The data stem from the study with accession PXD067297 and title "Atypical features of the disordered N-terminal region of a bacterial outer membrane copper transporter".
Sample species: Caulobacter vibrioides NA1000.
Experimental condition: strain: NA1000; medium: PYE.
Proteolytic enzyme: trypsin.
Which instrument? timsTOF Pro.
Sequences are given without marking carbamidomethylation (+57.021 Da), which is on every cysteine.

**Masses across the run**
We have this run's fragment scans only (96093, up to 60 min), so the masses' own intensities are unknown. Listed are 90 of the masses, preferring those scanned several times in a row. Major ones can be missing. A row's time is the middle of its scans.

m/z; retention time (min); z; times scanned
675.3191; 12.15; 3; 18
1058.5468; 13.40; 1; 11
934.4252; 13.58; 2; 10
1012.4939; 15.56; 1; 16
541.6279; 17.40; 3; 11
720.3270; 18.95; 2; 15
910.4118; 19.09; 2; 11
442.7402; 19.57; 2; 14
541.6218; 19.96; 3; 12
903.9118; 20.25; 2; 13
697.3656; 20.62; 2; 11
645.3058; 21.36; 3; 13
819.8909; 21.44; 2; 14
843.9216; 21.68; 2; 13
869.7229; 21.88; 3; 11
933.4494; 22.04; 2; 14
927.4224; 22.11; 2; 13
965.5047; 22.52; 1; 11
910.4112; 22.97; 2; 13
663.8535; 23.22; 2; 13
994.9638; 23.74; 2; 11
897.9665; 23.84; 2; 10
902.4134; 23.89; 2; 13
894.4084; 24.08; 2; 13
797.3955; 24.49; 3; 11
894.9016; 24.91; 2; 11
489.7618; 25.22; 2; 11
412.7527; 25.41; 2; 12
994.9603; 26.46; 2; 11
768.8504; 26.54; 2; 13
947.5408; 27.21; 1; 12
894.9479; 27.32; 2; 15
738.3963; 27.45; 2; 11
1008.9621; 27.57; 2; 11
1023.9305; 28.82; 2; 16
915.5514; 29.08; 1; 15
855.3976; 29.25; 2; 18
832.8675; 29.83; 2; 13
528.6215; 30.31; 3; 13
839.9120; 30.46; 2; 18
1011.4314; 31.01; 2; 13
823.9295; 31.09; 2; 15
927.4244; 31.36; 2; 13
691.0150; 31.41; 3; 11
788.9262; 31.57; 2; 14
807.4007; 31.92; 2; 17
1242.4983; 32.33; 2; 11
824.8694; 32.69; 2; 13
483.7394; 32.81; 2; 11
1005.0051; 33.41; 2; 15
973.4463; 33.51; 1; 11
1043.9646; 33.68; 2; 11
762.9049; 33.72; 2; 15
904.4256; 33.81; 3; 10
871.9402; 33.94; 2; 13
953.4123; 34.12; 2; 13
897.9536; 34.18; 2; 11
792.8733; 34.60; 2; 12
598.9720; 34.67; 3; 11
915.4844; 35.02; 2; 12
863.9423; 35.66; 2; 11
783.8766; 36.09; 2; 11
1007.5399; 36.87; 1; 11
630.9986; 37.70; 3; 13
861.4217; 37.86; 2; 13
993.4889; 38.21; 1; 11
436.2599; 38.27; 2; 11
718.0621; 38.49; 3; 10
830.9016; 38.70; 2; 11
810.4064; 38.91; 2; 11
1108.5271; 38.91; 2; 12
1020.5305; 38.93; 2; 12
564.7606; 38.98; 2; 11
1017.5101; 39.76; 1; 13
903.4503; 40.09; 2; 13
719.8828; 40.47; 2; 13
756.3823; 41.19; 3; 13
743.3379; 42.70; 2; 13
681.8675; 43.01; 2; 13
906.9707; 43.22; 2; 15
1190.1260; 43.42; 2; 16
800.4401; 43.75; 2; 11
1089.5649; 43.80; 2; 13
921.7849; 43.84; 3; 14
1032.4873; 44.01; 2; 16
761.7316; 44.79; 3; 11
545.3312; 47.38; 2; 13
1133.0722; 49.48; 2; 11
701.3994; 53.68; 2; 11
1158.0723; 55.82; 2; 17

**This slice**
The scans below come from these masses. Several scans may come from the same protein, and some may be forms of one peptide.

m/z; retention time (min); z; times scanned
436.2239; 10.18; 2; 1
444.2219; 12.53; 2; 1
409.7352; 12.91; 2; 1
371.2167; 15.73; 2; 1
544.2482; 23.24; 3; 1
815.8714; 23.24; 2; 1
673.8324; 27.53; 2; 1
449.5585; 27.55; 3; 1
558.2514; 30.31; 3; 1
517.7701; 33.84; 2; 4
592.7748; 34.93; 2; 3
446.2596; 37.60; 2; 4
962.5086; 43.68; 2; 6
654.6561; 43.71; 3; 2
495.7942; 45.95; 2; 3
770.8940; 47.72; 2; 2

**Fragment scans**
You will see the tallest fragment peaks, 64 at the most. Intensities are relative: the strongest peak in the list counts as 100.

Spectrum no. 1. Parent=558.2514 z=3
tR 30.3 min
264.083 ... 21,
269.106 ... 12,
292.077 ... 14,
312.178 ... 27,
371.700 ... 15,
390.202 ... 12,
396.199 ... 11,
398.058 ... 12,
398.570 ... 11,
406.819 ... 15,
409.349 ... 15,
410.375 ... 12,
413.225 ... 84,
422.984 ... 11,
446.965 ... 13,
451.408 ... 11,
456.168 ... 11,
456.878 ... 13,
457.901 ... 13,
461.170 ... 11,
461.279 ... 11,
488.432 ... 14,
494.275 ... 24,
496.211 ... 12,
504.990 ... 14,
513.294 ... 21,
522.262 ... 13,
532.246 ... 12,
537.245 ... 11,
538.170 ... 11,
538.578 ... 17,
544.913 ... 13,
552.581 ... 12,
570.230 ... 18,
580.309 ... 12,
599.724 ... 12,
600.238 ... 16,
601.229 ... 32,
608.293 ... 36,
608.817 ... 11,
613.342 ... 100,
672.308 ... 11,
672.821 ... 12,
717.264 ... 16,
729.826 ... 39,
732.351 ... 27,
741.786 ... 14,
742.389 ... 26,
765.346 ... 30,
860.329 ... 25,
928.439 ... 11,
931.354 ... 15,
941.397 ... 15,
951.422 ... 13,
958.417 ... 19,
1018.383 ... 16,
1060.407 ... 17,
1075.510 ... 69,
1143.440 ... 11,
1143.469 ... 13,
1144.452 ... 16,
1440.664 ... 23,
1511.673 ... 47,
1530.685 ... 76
ID: [Acetyl]-TADMHFDAETVTHR
Match confidence: 0.99
Lower-ranked matches: none in contention
Assigned peaks: 312.178 y2, 413.225 y3, 613.342 y5, 742.389 y6, 371.700 y6 2+, 928.439 y8, 1075.510 y9, 672.308 y11 2+, 729.826 y12 2+, 765.346 y13 2+, 461.170 b4, 860.329 b7, 931.354 b8, 1060.407 b9, 396.199 y3-NH3, 494.275 y4-H2O, 1511.673 y13-H2O, 1143.440 b10-H2O, 552.581 precursor-NH3 3+, 269.106 internal MH

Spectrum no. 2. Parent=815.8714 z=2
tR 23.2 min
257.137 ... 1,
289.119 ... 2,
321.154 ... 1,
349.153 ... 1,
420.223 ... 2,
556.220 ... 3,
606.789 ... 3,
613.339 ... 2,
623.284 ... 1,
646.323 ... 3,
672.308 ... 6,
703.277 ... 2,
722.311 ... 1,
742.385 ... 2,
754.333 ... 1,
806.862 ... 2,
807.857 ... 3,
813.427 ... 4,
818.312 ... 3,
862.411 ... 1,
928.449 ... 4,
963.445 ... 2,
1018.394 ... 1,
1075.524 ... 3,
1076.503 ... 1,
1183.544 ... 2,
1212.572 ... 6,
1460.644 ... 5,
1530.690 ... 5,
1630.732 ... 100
Against scan 1, this peptide measures about 42.00 Da lighter. The peaks in common include that scan's y5, y6, y8, y9 and y11 2+. Moved by the same mass: scan 1's b7 to 818.312, b9 to 1018.394.
ID: TADMHFDAETVTHR
Match confidence: 0.99
Lower-ranked matches: none in contention
Assigned peaks: 613.339 y5, 742.385 y6, 813.427 y7, 928.449 y8, 1075.524 y9, 1212.572 y10, 606.789 y10 2+, 672.308 y11 2+, 556.220 b5, 703.277 b6, 818.312 b7, 1018.394 b9, 806.862 precursor-H2O 2+, 1630.732 precursor

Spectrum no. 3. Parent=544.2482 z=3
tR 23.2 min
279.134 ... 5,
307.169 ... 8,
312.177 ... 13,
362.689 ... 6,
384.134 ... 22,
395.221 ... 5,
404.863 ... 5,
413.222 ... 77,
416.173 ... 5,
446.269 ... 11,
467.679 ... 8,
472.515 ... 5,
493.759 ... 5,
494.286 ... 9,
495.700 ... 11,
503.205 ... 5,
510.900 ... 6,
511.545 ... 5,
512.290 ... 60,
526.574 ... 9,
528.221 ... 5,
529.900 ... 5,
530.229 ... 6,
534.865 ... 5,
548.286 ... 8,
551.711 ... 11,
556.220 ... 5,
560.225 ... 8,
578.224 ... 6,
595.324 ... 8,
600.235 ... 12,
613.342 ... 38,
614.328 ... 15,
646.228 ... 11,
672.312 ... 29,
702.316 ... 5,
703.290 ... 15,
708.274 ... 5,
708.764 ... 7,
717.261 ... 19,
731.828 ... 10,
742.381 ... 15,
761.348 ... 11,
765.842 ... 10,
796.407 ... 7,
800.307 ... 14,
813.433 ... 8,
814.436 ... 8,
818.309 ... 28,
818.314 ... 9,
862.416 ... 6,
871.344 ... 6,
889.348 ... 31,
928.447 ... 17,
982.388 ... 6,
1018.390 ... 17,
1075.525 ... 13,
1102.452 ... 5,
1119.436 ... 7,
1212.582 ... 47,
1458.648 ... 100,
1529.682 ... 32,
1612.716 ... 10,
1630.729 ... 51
Same neutral mass as scan 2, in a different charge state and at about the same time. Recurring here: scan 2's b9, y5, y6, y7, y8, y9, y10 and y11 2+.
ID: TADMHFDAETVTHR
Match confidence: 0.99
Lower-ranked matches: none in contention
Assigned peaks: 312.177 y2, 413.222 y3, 512.290 y4, 613.342 y5, 307.169 y5 2+, 742.381 y6, 813.433 y7, 928.447 y8, 1075.525 y9, 1212.582 y10, 672.312 y11 2+, 1458.648 y12, 1529.682 y13, 556.220 b5, 703.290 b6, 818.314 b7, 889.348 b8, 1018.390 b9, 1119.436 b10, 560.225 b10 2+, 395.221 y3-H2O, 494.286 y4-H2O, 595.324 y5-H2O, 362.689 y6-H2O 2+, 796.407 y7-NH3, 800.307 b7-H2O, 871.344 b8-H2O, 528.221 a5, 1630.729 precursor, 384.134 internal DMH, 416.173 internal MHF, 814.436 y7 13C

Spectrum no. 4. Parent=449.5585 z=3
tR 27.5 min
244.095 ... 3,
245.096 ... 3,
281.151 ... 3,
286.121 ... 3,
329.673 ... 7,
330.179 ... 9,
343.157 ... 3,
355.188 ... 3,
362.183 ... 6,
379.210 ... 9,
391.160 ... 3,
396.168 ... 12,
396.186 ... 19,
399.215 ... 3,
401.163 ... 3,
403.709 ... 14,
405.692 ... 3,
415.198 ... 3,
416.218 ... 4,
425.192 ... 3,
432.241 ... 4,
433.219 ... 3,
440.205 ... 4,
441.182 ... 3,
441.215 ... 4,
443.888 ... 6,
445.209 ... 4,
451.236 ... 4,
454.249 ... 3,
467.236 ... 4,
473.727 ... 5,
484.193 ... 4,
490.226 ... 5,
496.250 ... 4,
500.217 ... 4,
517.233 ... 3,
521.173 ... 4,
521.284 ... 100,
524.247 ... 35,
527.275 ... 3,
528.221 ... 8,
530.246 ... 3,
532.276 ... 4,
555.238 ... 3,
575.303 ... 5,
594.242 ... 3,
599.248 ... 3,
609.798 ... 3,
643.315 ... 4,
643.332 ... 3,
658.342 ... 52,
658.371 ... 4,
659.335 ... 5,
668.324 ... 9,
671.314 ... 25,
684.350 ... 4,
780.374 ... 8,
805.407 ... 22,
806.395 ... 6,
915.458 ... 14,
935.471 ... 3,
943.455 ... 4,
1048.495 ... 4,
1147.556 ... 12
ID: QAVDQFHAAFGR
Match confidence: 0.99
Lower-ranked matches: none in contention
Assigned peaks: 379.210 y3, 521.284 y5, 658.342 y6, 329.673 y6 2+, 805.407 y7, 467.236 y8 2+, 1048.495 y9, 1147.556 y10, 609.798 y11 2+, 362.183 y3-NH3, 433.219 y4-NH3, 396.186 b4-H2O, 524.247 b5-H2O, 671.314 b6-H2O, 440.205 b8-H2O 2+, 443.888 precursor-NH3 3+, 343.157 internal VDQ, 391.160 internal DQF, 490.226 internal VDQF, 528.221 internal DQFH

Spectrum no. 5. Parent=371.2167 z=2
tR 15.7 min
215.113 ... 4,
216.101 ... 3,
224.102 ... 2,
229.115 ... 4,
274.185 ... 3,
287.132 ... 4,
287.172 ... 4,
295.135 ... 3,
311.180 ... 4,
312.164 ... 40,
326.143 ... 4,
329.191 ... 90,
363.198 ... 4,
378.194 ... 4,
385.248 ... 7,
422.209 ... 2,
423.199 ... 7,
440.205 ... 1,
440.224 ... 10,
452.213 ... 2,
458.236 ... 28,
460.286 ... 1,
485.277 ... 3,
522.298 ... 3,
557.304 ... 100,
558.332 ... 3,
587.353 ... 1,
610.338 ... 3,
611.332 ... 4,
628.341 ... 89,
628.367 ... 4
ID: LAVEPGR
Match confidence: 0.99
Lower-ranked matches: none in contention
Assigned peaks: 329.191 y3, 458.236 y4, 557.304 y5, 628.341 y6, 215.113 y2-NH3, 312.164 y3-NH3, 440.224 y4-H2O, 610.338 y6-H2O

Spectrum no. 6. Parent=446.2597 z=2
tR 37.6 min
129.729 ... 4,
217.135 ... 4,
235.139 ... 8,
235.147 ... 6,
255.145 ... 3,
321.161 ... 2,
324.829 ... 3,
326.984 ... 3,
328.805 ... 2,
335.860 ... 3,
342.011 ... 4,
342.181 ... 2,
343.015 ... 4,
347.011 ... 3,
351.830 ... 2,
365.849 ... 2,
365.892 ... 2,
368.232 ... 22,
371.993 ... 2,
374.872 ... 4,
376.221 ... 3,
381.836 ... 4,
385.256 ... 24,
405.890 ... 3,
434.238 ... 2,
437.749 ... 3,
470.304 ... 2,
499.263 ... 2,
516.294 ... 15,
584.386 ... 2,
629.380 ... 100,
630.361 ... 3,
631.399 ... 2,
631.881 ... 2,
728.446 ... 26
ID: YVLMPLR
Match confidence: 0.99
Lower-ranked matches: none in contention
Assigned peaks: 385.256 y3, 516.294 y4, 629.380 y5, 728.446 y6, 376.221 b3, 368.232 y3-NH3, 499.263 y4-NH3, 235.147 a2, 437.749 precursor-NH3 2+, 342.181 internal LMP

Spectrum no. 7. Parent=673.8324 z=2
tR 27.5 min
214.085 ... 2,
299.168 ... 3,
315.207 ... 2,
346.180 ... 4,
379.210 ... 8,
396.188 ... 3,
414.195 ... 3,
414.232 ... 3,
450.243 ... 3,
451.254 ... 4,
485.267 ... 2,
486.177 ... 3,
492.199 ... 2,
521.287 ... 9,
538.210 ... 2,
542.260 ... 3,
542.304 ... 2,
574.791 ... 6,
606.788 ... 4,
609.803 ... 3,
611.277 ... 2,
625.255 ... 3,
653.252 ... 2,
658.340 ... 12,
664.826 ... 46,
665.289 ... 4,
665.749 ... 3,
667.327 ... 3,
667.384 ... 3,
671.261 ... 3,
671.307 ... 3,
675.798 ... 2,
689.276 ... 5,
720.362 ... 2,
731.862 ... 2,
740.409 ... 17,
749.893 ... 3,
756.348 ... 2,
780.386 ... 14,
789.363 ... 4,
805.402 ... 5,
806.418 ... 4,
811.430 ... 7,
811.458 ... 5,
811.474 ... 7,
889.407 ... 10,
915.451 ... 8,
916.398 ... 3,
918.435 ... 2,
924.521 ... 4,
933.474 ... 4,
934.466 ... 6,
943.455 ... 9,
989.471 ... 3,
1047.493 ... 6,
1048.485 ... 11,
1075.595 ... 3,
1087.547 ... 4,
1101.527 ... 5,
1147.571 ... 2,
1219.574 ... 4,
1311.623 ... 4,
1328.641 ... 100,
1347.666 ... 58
Same neutral mass as scan 4, at another charge and at about the same time. Recurring here: that scan's y3, y5, y6, y7, y9, y10 and y11 2+.
ID: QAVDQFHAAFGR
Match confidence: 0.99
Lower-ranked matches: none in contention
Assigned peaks: 379.210 y3, 450.243 y4, 521.287 y5, 658.340 y6, 805.402 y7, 933.474 y8, 1048.485 y9, 1147.571 y10, 609.803 y11 2+, 299.168 b3, 414.195 b4, 542.260 b5, 396.188 b4-H2O, 671.307 b6-H2O, 664.826 precursor-H2O 2+

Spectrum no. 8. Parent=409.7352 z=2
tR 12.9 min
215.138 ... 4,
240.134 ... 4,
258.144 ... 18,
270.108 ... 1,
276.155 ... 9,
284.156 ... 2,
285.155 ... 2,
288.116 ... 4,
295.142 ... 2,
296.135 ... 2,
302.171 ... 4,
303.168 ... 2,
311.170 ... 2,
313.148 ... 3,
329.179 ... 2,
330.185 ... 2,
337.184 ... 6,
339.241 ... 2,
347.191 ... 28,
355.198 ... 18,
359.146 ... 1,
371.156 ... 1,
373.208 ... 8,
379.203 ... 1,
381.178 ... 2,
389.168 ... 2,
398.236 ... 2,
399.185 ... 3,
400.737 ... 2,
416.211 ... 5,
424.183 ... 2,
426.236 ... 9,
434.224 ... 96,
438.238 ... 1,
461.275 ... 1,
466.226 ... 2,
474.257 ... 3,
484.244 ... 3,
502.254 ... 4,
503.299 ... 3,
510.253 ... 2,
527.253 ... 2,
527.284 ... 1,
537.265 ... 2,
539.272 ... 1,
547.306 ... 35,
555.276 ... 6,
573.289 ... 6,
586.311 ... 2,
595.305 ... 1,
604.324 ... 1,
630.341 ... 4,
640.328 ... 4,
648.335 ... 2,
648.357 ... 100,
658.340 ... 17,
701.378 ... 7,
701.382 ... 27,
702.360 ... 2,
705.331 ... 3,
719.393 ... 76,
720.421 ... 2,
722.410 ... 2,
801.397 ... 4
ID: VATISAEK
Match confidence: 0.99
Lower-ranked matches: none in contention
Assigned peaks: 276.155 y2, 347.191 y3, 434.224 y4, 547.306 y5, 648.357 y6, 719.393 y7, 258.144 y2-H2O, 329.179 y3-H2O, 416.211 y4-H2O, 630.341 y6-H2O, 701.382 y7-H2O, 702.360 y7-NH3, 215.138 internal TI, 270.108 internal SAE-H2O, 288.116 internal SAE, 302.171 internal TIS, 373.208 internal ATIS

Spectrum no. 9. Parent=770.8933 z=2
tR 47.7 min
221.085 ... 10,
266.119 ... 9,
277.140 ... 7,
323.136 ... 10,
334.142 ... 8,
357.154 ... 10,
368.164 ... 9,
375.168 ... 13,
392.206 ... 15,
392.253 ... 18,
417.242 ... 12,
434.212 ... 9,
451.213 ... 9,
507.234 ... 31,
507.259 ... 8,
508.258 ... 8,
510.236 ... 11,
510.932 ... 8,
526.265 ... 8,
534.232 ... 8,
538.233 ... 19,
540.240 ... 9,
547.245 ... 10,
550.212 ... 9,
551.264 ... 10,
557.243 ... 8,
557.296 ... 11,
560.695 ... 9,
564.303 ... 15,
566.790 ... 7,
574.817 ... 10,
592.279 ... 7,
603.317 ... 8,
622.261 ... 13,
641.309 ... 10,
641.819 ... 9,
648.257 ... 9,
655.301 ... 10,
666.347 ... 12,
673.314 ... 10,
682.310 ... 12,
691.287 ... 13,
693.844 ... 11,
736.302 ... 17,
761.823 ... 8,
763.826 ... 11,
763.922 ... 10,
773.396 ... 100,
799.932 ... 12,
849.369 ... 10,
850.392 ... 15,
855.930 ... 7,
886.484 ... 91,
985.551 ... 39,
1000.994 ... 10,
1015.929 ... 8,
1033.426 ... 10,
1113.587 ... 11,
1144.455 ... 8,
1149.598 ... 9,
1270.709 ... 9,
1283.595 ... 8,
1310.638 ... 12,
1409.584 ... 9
ID: GFSTYVLPQMLER
Match confidence: 0.90
Lower-ranked matches: none in contention
Assigned peaks: 417.242 y3, 773.396 y6, 886.484 y7, 985.551 y8, 574.817 y9 2+, 655.301 b6, 375.168 b4-H2O, 538.233 b5-H2O

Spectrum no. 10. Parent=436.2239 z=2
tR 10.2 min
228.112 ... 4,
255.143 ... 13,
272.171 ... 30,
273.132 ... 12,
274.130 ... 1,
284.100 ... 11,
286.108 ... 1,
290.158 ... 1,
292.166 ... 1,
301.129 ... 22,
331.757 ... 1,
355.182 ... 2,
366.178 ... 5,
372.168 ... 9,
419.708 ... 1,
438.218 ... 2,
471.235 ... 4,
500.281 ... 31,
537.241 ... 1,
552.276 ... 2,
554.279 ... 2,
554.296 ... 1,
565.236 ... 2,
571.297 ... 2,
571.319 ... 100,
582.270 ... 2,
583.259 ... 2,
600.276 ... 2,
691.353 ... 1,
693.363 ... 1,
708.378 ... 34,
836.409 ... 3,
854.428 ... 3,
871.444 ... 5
ID: YHAVEPR
Match confidence: 0.99
Lower-ranked matches: none in contention
Assigned peaks: 272.171 y2, 500.281 y4, 571.319 y5, 708.378 y6, 301.129 b2, 372.168 b3, 471.235 b4, 600.276 b5, 255.143 y2-NH3, 554.296 y5-NH3, 691.353 y6-NH3, 582.270 b5-H2O, 273.132 a2, 871.444 precursor

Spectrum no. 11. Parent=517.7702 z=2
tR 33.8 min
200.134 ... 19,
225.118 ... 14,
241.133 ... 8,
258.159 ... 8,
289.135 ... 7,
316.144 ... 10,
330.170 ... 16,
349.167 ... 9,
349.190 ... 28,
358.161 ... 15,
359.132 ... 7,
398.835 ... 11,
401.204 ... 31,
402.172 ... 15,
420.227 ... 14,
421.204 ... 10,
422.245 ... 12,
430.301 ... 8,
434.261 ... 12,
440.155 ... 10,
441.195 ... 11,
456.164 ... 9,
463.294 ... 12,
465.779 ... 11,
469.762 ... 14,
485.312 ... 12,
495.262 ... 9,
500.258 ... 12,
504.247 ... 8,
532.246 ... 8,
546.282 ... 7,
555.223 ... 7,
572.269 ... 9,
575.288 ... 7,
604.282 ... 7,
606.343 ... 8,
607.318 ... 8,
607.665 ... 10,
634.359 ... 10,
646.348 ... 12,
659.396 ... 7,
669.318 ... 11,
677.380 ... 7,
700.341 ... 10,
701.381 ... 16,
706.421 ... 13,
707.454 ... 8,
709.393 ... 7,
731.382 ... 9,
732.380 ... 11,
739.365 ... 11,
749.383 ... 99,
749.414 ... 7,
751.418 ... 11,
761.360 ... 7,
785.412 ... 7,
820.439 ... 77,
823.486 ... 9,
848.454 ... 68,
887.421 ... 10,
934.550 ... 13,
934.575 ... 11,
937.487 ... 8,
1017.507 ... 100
ID: WVDTLAMAK
Match confidence: 0.99
Lower-ranked matches: none in contention
Assigned peaks: 349.190 y3, 420.227 y4, 634.359 y6, 749.383 y7, 848.454 y8, 731.382 y7-H2O, 258.159 a2, 401.204 internal DTLA

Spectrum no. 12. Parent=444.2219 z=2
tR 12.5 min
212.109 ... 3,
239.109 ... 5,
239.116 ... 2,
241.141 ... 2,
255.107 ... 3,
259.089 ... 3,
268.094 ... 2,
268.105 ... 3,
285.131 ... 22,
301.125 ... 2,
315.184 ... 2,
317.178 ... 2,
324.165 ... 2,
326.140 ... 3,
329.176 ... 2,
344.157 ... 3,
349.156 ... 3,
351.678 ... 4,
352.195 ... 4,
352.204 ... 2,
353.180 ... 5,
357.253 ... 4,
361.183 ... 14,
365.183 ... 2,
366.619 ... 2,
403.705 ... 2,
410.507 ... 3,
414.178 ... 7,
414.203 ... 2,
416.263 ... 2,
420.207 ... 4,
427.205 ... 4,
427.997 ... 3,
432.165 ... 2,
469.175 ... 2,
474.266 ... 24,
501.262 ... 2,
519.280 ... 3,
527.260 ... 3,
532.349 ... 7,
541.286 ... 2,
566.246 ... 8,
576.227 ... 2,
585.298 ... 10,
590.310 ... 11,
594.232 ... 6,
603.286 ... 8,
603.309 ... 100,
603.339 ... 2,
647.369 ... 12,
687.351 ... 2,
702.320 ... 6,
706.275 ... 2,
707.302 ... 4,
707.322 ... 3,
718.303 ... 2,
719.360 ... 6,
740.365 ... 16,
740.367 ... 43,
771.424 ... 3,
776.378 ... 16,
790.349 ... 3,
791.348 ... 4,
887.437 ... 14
ID: FHEIADR
Match confidence: 0.98
Lower-ranked matches: none in contention
Assigned peaks: 361.183 y3, 474.266 y4, 603.309 y5, 740.367 y6, 285.131 b2, 414.178 b3, 527.260 b4, 344.157 y3-NH3, 585.298 y5-H2O, 887.437 precursor

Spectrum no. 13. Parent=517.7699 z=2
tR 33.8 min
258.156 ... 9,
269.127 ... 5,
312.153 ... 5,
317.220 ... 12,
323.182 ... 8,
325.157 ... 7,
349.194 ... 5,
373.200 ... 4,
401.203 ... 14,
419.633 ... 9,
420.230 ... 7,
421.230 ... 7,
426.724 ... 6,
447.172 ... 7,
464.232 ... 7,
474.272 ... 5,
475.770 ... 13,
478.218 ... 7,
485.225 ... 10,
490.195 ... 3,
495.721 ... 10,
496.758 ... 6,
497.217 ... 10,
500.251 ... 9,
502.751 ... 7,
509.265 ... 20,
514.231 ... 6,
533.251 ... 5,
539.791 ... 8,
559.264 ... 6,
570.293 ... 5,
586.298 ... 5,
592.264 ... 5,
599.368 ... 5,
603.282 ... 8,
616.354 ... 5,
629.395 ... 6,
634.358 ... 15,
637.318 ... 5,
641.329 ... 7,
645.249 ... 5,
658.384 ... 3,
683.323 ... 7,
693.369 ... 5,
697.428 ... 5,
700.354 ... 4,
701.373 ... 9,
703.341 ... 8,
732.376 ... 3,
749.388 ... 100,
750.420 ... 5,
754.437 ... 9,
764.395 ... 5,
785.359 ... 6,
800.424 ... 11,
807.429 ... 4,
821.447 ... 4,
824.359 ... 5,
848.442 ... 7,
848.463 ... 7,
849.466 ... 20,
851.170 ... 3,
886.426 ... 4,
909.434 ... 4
The same precursor as scan 11 and at about the same time. Recurring here: that scan's y3, y4, y6, y7 and y8.
ID: WVDTLAMAK
Match confidence: 0.99
Lower-ranked matches: none in contention
Assigned peaks: 349.194 y3, 420.230 y4, 634.358 y6, 749.388 y7, 848.463 y8, 616.354 y6-H2O, 732.376 y7-NH3, 258.156 a2, 509.265 precursor-NH3 2+, 401.203 internal DTLA

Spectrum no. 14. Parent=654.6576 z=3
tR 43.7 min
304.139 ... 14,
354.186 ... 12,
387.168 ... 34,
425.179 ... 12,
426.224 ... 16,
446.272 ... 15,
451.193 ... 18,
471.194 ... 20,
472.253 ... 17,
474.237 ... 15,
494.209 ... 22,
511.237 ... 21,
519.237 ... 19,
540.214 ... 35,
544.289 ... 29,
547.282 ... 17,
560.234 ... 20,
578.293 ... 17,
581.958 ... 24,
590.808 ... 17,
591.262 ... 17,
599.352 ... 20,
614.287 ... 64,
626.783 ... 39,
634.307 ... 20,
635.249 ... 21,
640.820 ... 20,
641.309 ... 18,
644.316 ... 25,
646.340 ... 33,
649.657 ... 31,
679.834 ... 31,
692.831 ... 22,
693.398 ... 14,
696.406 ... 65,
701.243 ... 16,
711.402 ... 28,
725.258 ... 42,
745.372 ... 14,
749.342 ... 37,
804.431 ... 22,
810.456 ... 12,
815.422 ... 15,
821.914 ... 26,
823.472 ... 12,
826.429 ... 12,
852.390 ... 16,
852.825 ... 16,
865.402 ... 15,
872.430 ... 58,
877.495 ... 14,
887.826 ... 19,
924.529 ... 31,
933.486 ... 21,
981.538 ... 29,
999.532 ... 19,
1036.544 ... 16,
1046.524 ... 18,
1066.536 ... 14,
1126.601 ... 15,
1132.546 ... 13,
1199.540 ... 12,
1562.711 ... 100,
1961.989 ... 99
ID: FADPASPTLVVDPVDPGVK with a potassium ion in place of a proton (+37.956 Da); the site is not settled
Match confidence: 0.40
Lower-ranked matches: none in contention
Assigned peaks: 711.402 y7, 826.429 y8, 872.430 y17 2+, 581.958 y17 3+, 1562.711 b15, 693.398 y7-H2O

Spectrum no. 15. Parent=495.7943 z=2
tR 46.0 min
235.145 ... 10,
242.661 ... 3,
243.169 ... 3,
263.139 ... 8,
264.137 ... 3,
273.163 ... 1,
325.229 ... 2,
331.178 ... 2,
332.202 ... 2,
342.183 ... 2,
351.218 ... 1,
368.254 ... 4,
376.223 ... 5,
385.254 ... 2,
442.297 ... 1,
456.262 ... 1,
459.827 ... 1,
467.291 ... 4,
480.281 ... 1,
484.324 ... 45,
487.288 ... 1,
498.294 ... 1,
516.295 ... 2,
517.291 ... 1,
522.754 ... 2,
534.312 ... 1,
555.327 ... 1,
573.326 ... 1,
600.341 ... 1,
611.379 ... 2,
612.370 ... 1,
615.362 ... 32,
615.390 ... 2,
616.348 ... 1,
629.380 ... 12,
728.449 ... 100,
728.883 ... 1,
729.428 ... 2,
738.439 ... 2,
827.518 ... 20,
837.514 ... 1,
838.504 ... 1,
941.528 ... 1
Compared with scan 6, this peptide measures about 99.07 Da heavier. Shared peaks include scan 6's b3. Moved by the same mass: scan 6's y3 to 484.324 (y4 here), y4 to 615.362 (y5 here), y5 to 728.449 (y6 here), y6 to 827.518 (y7 here).
ID: YVLMPLRV
Match confidence: 0.99
Lower-ranked matches: none in contention
Assigned peaks: 484.324 y4, 615.362 y5, 728.449 y6, 827.518 y7, 263.139 b2, 376.223 b3, 235.145 a2, 342.183 internal LMP

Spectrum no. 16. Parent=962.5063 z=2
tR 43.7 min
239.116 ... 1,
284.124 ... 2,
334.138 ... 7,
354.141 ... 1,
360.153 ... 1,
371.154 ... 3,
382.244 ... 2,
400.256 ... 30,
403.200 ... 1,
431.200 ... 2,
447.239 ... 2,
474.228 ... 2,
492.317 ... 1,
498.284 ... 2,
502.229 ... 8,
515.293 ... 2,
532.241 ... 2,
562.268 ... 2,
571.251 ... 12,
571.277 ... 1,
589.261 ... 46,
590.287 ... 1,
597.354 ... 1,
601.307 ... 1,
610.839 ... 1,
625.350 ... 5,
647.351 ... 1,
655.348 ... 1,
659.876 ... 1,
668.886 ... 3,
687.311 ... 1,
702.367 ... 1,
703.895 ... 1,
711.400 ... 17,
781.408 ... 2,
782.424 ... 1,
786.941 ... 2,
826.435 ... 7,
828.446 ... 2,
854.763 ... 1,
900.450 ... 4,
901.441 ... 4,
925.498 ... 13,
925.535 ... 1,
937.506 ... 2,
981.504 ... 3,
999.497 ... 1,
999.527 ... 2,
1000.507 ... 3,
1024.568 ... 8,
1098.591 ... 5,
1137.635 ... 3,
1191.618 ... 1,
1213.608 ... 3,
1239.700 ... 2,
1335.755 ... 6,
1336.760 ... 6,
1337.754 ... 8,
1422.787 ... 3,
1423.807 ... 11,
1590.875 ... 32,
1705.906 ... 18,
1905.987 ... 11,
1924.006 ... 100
ID: FADPASPTLVVDPVDPGVK
Match confidence: 0.99
Lower-ranked matches: none in contention
Assigned peaks: 400.256 y4, 711.400 y7, 826.435 y8, 925.498 y9, 1024.568 y10, 1137.635 y11, 1335.755 y13, 1422.787 y14, 1590.875 y16, 1705.906 y17, 334.138 b3, 431.200 b4, 502.229 b5, 589.261 b6, 900.450 b9, 999.527 b10, 1098.591 b11, 1213.608 b12, 382.244 y4-H2O, 610.839 y12-H2O 2+, 659.876 y13-NH3 2+, 786.941 y16-H2O 2+, 571.251 b6-H2O, 981.504 b10-H2O, 403.200 a4, 1924.006 precursor, 284.124 internal ADP, 371.154 internal DPAS, 1336.760 y13 13C, 1337.754 y13 13C2

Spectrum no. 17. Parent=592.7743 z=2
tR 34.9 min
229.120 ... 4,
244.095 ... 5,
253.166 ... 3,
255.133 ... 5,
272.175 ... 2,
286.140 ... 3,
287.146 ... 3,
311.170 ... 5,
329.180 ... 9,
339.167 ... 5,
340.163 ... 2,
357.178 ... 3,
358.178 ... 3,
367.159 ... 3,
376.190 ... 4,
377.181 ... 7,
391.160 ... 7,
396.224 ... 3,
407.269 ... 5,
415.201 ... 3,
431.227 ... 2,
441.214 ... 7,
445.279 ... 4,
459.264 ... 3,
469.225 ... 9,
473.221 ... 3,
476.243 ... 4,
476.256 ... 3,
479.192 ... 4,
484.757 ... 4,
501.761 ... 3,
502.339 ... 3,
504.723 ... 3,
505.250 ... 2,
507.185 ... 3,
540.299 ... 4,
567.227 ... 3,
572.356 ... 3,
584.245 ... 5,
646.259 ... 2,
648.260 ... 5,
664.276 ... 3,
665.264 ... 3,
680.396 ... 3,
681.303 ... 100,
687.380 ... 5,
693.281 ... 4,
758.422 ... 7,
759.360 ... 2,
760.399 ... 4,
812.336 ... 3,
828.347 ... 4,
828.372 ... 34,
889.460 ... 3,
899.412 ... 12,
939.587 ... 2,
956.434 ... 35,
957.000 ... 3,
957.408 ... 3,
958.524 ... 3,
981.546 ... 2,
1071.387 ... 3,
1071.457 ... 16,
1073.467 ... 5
ID: IDGAFPDYMR
Match confidence: 0.99
Lower-ranked matches: none in contention
Assigned peaks: 469.225 y3, 584.245 y4, 681.303 y5, 828.372 y6, 899.412 y7, 956.434 y8, 1071.457 y9, 229.120 b2, 286.140 b3, 357.178 b4, 567.227 y4-NH3, 664.276 y5-NH3, 339.167 b4-H2O, 244.095 internal DGA, 391.160 internal DGAF

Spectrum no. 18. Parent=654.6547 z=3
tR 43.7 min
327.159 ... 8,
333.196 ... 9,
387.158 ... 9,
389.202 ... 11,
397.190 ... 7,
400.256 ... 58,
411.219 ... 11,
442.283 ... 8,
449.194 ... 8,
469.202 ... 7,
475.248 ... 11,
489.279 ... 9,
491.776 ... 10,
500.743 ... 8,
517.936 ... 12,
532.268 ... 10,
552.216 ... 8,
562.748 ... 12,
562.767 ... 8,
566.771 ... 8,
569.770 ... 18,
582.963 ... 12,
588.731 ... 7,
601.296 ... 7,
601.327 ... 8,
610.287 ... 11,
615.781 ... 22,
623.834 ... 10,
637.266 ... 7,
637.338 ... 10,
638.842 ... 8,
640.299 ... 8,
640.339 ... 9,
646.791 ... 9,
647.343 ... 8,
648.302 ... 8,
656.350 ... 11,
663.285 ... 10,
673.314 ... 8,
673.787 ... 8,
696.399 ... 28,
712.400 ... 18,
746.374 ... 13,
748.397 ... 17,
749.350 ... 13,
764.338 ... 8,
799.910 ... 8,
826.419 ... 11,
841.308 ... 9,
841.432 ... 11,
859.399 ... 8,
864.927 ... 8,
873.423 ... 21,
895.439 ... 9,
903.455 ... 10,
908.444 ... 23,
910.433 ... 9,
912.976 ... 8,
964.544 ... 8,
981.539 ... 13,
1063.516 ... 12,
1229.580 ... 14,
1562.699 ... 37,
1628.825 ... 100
ID: no confident match

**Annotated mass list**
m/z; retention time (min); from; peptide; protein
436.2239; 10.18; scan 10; YHAVEPR; S-adenosylmethionine-dependent methyltransferase (A0A0H3C5V4)
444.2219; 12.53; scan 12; FHEIADR; dnaQ
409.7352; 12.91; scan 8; VATISAEK; dnaN
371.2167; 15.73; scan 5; LAVEPGR; dnaN
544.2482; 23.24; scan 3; TADMHFDAETVTHR; S-adenosylmethionine-dependent methyltransferase (A0A0H3C5V4)
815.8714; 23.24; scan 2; TADMHFDAETVTHR; S-adenosylmethionine-dependent methyltransferase (A0A0H3C5V4)
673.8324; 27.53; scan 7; QAVDQFHAAFGR; S-adenosylmethionine-dependent methyltransferase (A0A0H3C5V4)
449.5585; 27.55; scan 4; QAVDQFHAAFGR; S-adenosylmethionine-dependent methyltransferase (A0A0H3C5V4)
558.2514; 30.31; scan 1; [Acetyl]-TADMHFDAETVTHR; S-adenosylmethionine-dependent methyltransferase (A0A0H3C5V4)
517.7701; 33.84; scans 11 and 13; WVDTLAMAK; dnaQ
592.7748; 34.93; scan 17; IDGAFPDYMR; dnaN
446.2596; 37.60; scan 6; YVLMPLR; dnaN
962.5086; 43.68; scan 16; FADPASPTLVVDPVDPGVK; dnaN
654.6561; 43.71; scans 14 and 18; FADPASPTLVVDPVDPGVK, carrying a potassium ion in place of a proton (+37.956 Da) at an undetermined site (only a guess); dnaN, if the peptide is right
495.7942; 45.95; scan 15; YVLMPLRV; dnaN
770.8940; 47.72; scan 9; GFSTYVLPQMLER; S-adenosylmethionine-dependent methyltransferase (A0A0H3C5V4)

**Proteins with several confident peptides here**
- Scans 1, 2, 3, 4, 7, 9 and 10: 4 peptides of S-adenosylmethionine-dependent methyltransferase (CCNA_00065, A0A0H3C5V4). These scans cover residues 2-15, 135-141, 159-171 and 225-236 of its 257 residues.
- Scans 5, 6, 8, 15, 16 and 17: 6 peptides of Beta sliding clamp (dnaN, B8GXP6). These scans cover residues 243-252, 276-283, 289-295 and 346-372 of its 372 residues. Scan 14 may belong here too.
- Scans 11, 12 and 13: 2 peptides of DNA polymerase III subunit epsilon (dnaQ, A0A0H3C3K6). These scans cover residues 71-77 and 116-124 of its 237 residues.